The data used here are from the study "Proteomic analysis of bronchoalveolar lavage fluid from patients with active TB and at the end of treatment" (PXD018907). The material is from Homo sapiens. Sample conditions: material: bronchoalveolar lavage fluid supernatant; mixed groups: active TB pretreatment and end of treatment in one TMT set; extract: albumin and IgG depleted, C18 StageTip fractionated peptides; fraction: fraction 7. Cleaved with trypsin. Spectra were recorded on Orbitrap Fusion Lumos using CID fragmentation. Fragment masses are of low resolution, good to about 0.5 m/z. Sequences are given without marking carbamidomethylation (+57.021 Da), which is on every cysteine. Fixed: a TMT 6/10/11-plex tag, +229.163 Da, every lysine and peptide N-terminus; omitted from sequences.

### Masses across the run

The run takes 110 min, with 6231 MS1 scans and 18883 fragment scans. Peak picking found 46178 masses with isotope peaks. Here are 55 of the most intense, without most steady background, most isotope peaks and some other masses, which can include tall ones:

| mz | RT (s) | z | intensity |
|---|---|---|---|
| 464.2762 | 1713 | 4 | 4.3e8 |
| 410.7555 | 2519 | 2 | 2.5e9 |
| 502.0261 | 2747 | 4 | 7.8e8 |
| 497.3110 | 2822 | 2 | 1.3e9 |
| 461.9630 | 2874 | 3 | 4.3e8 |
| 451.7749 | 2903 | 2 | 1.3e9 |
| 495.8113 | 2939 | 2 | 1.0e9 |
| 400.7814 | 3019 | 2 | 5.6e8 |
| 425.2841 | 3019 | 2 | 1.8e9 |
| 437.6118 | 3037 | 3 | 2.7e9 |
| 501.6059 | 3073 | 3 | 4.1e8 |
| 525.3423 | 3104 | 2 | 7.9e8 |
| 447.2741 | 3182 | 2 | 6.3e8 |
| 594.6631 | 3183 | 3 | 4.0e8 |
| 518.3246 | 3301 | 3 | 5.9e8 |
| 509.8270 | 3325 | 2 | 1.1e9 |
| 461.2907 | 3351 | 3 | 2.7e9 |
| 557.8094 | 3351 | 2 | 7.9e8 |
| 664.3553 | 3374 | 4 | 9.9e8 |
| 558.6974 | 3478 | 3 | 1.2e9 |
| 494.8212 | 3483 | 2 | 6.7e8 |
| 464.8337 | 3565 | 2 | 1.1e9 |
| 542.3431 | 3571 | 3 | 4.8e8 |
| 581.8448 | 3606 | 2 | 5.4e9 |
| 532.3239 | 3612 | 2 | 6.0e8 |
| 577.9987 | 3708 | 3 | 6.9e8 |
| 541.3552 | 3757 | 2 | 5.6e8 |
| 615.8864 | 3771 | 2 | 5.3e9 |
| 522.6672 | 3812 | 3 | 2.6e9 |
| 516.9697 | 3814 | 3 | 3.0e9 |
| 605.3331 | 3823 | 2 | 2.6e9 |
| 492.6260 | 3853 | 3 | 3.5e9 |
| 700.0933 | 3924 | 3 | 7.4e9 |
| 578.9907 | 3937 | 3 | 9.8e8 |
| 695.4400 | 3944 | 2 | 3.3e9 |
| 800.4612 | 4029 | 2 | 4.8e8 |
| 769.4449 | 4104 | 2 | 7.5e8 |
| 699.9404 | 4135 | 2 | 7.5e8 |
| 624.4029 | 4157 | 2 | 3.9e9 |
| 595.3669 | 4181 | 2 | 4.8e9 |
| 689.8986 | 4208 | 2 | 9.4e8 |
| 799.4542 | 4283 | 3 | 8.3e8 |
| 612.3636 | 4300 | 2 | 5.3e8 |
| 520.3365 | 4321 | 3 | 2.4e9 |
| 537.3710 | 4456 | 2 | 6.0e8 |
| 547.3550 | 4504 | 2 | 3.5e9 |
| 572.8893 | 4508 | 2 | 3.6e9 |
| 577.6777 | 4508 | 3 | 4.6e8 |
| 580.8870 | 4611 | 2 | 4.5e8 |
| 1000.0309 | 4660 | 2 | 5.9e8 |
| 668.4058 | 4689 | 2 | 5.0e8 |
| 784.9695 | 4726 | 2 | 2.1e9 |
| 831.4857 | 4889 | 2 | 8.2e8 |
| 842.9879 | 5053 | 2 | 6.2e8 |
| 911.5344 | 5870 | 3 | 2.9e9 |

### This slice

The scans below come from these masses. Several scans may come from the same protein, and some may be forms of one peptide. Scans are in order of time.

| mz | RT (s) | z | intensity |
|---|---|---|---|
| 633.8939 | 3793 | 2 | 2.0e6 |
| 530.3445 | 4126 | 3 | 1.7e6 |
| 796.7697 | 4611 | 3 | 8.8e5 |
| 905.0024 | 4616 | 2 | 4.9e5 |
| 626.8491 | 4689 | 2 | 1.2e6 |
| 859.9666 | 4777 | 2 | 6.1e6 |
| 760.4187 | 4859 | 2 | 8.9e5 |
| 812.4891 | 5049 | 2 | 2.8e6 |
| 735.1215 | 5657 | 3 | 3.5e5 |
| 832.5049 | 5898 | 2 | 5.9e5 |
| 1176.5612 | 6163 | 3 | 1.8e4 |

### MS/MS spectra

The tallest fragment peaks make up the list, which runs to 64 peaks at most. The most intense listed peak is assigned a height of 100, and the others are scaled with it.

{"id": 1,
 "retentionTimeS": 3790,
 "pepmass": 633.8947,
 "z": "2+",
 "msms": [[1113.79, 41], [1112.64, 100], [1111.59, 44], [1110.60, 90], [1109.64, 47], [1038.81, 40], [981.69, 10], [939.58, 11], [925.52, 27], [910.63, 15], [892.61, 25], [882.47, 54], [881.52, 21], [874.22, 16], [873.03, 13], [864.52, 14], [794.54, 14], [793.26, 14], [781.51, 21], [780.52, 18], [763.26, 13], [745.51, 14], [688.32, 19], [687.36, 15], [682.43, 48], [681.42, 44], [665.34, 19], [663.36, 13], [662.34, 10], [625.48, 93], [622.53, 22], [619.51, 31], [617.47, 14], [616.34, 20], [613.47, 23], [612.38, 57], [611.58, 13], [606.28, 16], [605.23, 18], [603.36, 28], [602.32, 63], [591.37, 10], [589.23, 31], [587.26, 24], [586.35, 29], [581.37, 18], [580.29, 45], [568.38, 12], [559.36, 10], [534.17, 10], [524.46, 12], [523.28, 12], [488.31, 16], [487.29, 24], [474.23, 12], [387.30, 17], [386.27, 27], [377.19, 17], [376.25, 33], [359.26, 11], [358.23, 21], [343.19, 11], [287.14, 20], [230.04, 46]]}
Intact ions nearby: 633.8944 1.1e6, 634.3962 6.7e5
Marked peaks: y1+ at 376.25, y2+ at 523.28, y3+ at 580.29, y4+ at 681.42, y5+ at 780.52, y6+ at 881.52, b1+ at 287.14, b2+ at 386.27, b3+ at 487.29, b4+ at 586.35, b5+ at 687.36, y4-H2O+ at 663.36, y6-NH3+ at 864.52, b4-H2O+ at 568.38, a2+ or y1-H2O+ at 358.23, y3+ 13C at 581.37
Best candidate: GVTVTGFK [99%]

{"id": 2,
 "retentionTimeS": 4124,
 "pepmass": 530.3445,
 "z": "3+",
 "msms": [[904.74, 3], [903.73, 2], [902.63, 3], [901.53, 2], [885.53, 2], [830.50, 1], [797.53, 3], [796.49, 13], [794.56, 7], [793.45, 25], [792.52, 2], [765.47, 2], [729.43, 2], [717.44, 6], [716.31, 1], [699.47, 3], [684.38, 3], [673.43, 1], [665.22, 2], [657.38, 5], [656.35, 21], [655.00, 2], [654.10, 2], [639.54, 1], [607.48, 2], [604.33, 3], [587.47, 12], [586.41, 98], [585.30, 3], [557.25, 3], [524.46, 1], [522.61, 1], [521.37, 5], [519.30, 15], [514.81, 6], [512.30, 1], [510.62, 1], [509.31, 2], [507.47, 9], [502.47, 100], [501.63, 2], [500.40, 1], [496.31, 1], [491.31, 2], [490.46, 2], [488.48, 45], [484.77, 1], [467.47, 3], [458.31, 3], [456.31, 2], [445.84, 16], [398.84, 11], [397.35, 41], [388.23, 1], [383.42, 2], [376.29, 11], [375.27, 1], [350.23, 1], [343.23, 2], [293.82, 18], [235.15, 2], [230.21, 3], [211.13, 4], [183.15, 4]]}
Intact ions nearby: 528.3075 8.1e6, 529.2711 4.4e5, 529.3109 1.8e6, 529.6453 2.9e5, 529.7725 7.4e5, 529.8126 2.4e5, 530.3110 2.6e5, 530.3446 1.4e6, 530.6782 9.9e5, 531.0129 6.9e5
Marked peaks: y1+ at 376.29, y3+ at 586.41, y3++ at 293.82, y4+ at 699.47, y5+ at 796.49, y5++ at 398.84, y6++ at 467.47, b3+ at 557.25, b4+ at 656.35, b5+ at 793.45, b5++ at 397.35, b6++ at 445.84, b7++ at 502.47, b9++ at 607.48, y3+ 13C at 587.47, b4+ 13C at 657.38, b5+ 13C at 794.56, y5+ 13C at 797.53
Best candidate: DVIVHPLPLK [99%]

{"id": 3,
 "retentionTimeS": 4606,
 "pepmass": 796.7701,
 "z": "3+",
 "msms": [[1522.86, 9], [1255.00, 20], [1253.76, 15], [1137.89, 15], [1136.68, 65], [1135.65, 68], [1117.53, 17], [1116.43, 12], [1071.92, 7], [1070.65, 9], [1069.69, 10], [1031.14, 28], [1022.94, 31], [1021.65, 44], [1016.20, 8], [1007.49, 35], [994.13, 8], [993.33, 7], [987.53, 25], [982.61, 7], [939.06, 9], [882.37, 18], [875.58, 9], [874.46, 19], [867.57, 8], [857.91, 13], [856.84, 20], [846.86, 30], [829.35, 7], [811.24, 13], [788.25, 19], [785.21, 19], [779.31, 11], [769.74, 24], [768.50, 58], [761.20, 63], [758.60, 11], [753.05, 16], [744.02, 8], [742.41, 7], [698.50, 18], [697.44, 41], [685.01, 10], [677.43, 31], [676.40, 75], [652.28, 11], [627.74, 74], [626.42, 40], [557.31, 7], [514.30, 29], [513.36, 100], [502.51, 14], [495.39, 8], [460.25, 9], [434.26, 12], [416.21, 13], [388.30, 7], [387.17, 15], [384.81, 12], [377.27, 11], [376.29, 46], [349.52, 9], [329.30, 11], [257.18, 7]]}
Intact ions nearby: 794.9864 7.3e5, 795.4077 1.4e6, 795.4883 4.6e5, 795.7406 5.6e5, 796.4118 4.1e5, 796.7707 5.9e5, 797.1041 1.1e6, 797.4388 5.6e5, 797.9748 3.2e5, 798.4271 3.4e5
Marked peaks: y1+ at 376.29, y3+ at 626.42, y4+ at 697.44, y4++ at 349.52, y5+ at 768.50, y5++ at 384.81, y6+ at 867.57, y6++ at 434.26, y7+ at 982.61, y8+ at 1069.69, y10+ at 1253.76, y10++ at 627.74, y14++ at 856.84, b1+ at 329.30, b2+ at 416.21, b4+ at 676.40, b6+ at 874.46, b7+ at 1021.65, b8+ at 1135.65, b12++ at 761.20, b13++ at 811.24, b14++ at 846.86, b15++ at 882.37, b17++ at 1007.49, b8-H2O+ at 1117.53, y2+ or b3+ at 513.36, y1+ 13C at 377.27, b4+ 13C at 677.43, y4+ 13C at 698.50, b6+ 13C at 875.58
Best candidate: VSPYPTFNPSSDVAALHK [99%]

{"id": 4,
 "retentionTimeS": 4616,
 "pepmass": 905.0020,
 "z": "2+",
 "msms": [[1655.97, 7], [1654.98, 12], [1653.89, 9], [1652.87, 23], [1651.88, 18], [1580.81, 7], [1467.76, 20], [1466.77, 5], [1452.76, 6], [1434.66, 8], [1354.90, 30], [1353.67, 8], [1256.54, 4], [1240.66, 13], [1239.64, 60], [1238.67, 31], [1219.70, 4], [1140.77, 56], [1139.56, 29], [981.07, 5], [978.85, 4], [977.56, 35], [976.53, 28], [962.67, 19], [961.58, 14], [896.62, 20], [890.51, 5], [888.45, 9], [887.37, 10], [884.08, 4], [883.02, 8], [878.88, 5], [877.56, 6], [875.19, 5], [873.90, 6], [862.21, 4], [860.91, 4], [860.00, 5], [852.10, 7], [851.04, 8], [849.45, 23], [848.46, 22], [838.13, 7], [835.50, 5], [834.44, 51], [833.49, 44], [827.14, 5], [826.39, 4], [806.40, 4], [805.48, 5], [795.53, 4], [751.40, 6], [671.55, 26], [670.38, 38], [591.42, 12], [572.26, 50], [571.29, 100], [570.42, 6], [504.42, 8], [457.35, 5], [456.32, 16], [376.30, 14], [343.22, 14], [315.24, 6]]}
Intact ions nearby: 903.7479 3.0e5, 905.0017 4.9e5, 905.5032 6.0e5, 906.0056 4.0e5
Marked peaks: y1+ at 376.30, y2+ at 504.42, y3+ at 591.42, y4+ at 751.40, y5+ at 848.46, y7+ at 976.53, y8+ at 1139.56, y8++ at 570.42, y9+ at 1238.67, y10+ at 1353.67, y11+ at 1466.77, b1+ at 343.22, b2+ at 456.32, b3+ at 571.29, b4+ at 670.38, b5+ at 833.49, b7+ at 961.58, y6-H2O+ at 887.37, a1+ at 315.24, a5+ at 805.48, b2+ 13C at 457.35, b3+ 13C at 572.26
Best candidate: LLDVYAGPCSQK [99%]

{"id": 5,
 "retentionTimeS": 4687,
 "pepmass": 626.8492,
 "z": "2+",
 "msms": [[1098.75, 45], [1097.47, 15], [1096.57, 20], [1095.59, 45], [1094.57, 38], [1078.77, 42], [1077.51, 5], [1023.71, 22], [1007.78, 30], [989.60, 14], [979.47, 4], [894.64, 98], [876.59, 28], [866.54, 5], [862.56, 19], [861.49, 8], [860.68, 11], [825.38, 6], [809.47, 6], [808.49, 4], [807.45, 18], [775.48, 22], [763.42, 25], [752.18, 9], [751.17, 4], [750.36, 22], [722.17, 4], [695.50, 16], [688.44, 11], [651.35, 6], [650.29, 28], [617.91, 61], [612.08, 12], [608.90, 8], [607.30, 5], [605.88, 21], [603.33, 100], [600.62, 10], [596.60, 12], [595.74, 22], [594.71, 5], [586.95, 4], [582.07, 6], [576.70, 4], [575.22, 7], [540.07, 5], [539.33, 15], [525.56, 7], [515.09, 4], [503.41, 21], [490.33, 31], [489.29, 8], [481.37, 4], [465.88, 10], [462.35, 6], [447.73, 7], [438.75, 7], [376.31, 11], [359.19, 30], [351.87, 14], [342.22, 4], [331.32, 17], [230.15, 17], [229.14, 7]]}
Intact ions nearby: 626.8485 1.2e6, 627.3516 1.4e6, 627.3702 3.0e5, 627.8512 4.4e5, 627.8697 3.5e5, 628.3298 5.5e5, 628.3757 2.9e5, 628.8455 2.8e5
Marked peaks: y5+ at 503.41, y6+ at 650.29, y7+ at 763.42, y8+ at 894.64, y8++ at 447.73, b2+ at 490.33, b3+ at 603.33, b4+ at 750.36, b5+ at 807.45, b7+ at 1007.78, b8+ at 1078.77, y2-NH3+ at 229.14, y3-NH3+ at 342.22, b7-H2O+ at 989.60, a1+ at 331.32, a2+ at 462.35, a3+ at 575.22, a6+ at 866.54, a7+ at 979.47, y3+ or b1+ at 359.19, b6-H2O+ or y8-H2O+ at 876.59, parent-H2O++ at 617.91, y6+ 13C at 651.35, b4+ 13C at 751.17, b5+ 13C at 808.49
Best candidate: EMLFGSLAR [99%]

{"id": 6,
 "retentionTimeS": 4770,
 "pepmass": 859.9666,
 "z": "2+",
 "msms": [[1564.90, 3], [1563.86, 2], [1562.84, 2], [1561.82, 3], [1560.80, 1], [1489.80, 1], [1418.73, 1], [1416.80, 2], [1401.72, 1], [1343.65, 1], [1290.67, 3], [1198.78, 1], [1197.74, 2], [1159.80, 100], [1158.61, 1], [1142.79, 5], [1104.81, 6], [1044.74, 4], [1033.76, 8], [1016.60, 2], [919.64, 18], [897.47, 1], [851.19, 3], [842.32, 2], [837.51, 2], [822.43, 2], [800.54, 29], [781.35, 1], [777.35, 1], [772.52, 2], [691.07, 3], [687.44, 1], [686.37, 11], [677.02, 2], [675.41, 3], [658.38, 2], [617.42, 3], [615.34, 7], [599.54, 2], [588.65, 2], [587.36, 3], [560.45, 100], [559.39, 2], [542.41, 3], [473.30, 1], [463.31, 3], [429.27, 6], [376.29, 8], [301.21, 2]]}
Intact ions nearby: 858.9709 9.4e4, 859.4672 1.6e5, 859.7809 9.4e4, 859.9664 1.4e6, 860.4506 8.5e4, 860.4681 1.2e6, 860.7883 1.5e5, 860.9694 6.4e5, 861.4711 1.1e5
Marked peaks: y1+ at 376.29, y2+ at 463.31, y3+ at 560.45, y4+ at 675.41, y6+ at 919.64, y7+ at 1033.76, y8+ at 1104.81, y9+ at 1290.67, b2+ at 429.27, b3+ at 615.34, b4+ at 686.37, b5+ at 800.54, b7+ at 1044.74, b8+ at 1159.80, y3-H2O+ at 542.41, b8-NH3+ at 1142.79, a3+ at 587.36, parent-H2O++ at 851.19, b4+ 13C at 687.44
Best candidate: AQWANPFDPSK [99%]

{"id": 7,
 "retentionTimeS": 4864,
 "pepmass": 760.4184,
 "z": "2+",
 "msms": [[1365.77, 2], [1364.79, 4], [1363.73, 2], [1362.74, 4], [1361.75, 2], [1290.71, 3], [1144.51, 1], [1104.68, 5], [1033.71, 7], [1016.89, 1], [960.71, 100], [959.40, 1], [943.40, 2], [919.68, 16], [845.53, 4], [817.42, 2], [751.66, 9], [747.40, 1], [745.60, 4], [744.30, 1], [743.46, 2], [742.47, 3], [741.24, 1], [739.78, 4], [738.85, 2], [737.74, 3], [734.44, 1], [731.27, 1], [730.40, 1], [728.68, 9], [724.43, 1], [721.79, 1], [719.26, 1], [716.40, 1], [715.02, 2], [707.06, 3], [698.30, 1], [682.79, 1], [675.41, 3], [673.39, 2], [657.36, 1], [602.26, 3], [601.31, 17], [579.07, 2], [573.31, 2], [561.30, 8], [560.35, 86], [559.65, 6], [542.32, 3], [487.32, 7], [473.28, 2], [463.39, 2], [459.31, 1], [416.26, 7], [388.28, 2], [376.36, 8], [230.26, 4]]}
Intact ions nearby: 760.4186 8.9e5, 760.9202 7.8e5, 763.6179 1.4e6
Compared with scan 6, this peptide measures about 199.10 Da lighter. The peaks in common include that scan's y1+, y3+, y4+, y6+, y7+ and y8+. Moved by the same mass: that scan's b3+ to 416.26 (b1+ here), b4+ to 487.32 (b2+ here), b5+ to 601.31 (b3+ here), b7+ to 845.53 (b5+ here), b8+ to 960.71 (b6+ here).
Marked peaks: y1+ at 376.36, y3+ at 560.35, y4+ at 675.41, y6+ at 919.68, y7+ at 1033.71, y8+ at 1104.68, b1+ at 416.26, b2+ at 487.32, b3+ at 601.31, b5+ at 845.53, b6+ at 960.71, y3-H2O+ at 542.32, parent-H2O++ at 751.66, y3+ 13C at 561.30, b3+ 13C at 602.26
Best candidate: WANPFDPSK [99%]

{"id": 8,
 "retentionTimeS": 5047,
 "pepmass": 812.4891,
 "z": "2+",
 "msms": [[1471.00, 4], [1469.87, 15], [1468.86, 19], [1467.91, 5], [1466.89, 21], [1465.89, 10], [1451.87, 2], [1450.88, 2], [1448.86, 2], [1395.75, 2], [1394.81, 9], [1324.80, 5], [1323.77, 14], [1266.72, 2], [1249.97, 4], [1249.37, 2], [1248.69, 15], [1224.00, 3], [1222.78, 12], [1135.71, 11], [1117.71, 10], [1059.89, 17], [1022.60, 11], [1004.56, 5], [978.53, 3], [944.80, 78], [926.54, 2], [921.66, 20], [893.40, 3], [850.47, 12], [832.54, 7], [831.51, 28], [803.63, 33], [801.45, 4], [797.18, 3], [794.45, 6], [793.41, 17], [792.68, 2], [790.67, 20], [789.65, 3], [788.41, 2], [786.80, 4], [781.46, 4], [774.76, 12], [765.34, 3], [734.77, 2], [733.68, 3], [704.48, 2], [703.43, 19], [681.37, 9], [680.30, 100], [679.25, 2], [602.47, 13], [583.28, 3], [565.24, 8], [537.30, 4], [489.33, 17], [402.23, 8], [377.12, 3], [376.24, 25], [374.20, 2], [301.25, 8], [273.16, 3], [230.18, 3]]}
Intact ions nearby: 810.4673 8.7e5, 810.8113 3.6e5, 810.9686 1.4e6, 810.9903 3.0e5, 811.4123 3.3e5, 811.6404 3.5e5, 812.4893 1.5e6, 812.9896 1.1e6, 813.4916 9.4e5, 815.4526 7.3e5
Marked peaks: y1+ at 376.24, y2+ at 489.33, y3+ at 602.47, y4+ at 703.43, y5+ at 774.76, y6+ at 831.51, y7+ at 944.80, y8+ at 1059.89, y9+ at 1222.78, y10+ at 1323.77, b1+ at 301.25, b2+ at 402.23, b3+ at 565.24, b4+ at 680.30, b5+ at 793.41, b6+ at 850.47, b7+ at 921.66, b8+ at 1022.60, b9+ at 1135.71, b10+ at 1248.69, y7-H2O+ at 926.54, b8-H2O+ at 1004.56, b9-H2O+ at 1117.71, a1+ at 273.16, a2+ at 374.20, a3+ at 537.30, parent-H2O++ at 803.63, y1+ 13C at 377.12, b4+ 13C at 681.37, y4+ 13C at 704.48, b5+ 13C at 794.45, y10+ 13C at 1324.80
Best candidate: ATYDLGATLLK [99%]

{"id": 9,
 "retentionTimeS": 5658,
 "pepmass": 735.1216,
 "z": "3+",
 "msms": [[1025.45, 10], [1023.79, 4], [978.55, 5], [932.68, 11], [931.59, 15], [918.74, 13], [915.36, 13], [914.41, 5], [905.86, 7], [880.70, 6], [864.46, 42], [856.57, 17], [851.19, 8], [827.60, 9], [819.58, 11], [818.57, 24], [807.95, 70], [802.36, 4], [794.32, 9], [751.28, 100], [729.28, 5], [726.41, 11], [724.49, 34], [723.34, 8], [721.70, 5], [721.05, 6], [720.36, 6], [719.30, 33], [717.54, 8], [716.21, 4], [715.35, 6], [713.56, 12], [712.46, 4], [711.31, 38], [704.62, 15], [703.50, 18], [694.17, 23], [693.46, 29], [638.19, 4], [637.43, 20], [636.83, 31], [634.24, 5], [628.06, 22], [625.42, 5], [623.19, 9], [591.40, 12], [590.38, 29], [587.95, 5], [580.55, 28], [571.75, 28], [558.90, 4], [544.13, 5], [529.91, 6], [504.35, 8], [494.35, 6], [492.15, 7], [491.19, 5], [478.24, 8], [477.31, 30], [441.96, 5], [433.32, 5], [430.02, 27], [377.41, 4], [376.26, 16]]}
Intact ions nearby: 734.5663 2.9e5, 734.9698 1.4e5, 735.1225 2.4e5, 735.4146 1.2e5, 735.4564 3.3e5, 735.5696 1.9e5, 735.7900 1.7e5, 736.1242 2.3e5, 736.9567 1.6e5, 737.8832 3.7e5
Marked peaks: y1+ at 376.26, y2+ at 477.31, y3+ at 590.38, y4+ at 703.50, y5+ at 818.57, y6+ at 931.59, b4++ at 430.02, b5++ at 494.35, b6++ at 529.91, b7++ at 580.55, b8++ at 636.83, b9++ at 693.46, b10++ at 751.28, b11++ at 807.95, b12++ at 864.46, b8-H2O++ at 628.06, y1+ 13C at 377.41, y2+ 13C at 478.24, y3+ 13C at 591.40, y5+ 13C at 819.58, y6+ 13C at 932.68
Best candidate: KGVDEATIIDILTK [99%]

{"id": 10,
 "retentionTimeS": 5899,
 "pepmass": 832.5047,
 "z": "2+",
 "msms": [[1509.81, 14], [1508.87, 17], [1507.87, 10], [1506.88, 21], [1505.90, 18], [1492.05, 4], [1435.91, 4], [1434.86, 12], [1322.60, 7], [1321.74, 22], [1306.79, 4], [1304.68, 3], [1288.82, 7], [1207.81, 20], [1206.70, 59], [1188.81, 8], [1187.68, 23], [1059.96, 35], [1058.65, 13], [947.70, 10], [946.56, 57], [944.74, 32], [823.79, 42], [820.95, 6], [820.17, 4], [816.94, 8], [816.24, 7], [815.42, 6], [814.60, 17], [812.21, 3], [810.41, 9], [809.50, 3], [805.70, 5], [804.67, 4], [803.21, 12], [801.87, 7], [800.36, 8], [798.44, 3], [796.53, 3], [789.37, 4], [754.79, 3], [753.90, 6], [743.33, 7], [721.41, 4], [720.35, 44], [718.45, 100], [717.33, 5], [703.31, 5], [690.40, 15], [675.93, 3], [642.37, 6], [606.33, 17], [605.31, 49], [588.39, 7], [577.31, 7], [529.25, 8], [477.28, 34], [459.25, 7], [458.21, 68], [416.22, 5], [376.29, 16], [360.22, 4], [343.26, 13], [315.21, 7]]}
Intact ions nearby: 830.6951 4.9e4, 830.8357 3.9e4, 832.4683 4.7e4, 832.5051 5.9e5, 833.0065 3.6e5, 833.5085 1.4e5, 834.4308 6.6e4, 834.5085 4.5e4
Marked peaks: y1+ at 376.29, y2+ at 477.28, y3+ at 606.33, y4+ at 720.35, y6+ at 946.56, y8+ at 1206.70, y9+ at 1321.74, b1+ at 343.26, b2+ at 458.21, b3+ at 605.31, b4+ at 718.45, b6+ at 944.74, b7+ at 1058.65, b8+ at 1187.68, b9+ at 1288.82, y3-H2O+ at 588.39, y4-NH3+ at 703.31, y9-NH3+ at 1304.68, a1+ at 315.21, a3+ at 577.31, a4+ at 690.40, parent-H2O++ at 823.79, y4+ 13C at 721.41, y6+ 13C at 947.70, y8+ 13C at 1207.81, y9+ 13C at 1322.60
Best candidate: LDFIILNETK [99%]

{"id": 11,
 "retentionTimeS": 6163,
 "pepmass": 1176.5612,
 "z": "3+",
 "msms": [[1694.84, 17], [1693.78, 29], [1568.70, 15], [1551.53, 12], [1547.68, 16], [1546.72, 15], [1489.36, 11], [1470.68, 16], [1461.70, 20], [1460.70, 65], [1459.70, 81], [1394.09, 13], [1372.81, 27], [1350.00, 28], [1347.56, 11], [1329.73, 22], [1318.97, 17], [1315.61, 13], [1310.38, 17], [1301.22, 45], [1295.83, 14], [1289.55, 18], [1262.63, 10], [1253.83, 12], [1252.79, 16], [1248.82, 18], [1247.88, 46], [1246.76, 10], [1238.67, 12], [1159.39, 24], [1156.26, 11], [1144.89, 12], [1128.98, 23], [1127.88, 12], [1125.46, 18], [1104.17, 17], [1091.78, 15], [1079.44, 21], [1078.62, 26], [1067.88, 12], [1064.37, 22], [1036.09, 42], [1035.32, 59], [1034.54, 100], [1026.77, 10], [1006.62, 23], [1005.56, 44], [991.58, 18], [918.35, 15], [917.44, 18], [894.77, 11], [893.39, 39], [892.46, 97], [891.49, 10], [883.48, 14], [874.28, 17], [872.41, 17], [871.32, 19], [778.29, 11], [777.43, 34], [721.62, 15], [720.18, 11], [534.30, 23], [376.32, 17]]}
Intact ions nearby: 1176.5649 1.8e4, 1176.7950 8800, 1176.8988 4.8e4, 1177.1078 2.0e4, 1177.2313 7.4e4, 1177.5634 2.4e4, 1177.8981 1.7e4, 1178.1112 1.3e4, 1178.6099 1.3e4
Marked peaks: y1+ at 376.32, y3+ at 534.30, y6+ at 777.43, y7+ at 892.46, y8+ at 1005.56, y10+ at 1315.61, y11+ at 1372.81, y14++ at 874.28, y16++ at 991.58, y18++ at 1091.78, y21++ at 1247.88, y23++ at 1394.09, y26++ at 1568.70, b5+ at 871.32, b6+ at 1034.54, b10+ at 1459.70, b11+ at 1546.72, b12+ at 1693.78, b16++ at 1078.62, y21-H2O++ at 1238.67, y6+ 13C at 778.29, y7+ 13C at 893.39, y8+ 13C at 1006.62, b10+ 13C at 1460.70, b11+ 13C at 1547.68, b12+ 13C at 1694.84
Best candidate: YTTFEYPNTISFSCNTGFYLN[+0.9840]GADSAK [95%]

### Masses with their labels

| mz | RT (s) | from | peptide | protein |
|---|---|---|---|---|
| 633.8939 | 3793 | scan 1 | GVTVTGFK | ADGRF5 |
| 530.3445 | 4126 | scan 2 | DVIVHPLPLK | ADGRF5 |
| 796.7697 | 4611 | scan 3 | VSPYPTFNPSSDVAALHK | ANXA1 |
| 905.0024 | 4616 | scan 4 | LLDVYAGPCSQK | DPP4 |
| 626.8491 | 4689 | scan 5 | EMLFGSLAR | NRDC |
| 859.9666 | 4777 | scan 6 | AQWANPFDPSK | SERPINA7 |
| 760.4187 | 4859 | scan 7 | WANPFDPSK | SERPINA7 |
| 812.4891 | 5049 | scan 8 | ATYDLGATLLK | SERPINA7 |
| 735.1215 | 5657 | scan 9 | KGVDEATIIDILTK | ANXA1 |
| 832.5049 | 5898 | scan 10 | LDFIILNETK | DPP4 |
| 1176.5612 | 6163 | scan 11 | YTTFEYPNTISFSCNTGFYLN[+0.9840]GADSAK | APOH |

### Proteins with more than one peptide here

- Scans 1 and 2: 2 peptides of Adhesion G protein-coupled receptor F5 (ADGRF5, Q8IZF2). These scans cover residues 217-224 and 559-568 of its 1346 residues.
- Scans 3 and 9: 2 peptides of Annexin A1 (ANXA1, P04083). These scans cover residues 36-53 and 58-71 of its 346 residues.
- Scans 4 and 10: 2 peptides of Dipeptidyl peptidase 4 (DPP4, P27487). These scans cover residues 514-523 and 543-554 of its 766 residues.
- Scans 6, 7 and 8: 3 peptides of Thyroxine-binding globulin (SERPINA7, P05543). These scans cover residues 208-218 and 312-322 of its 415 residues.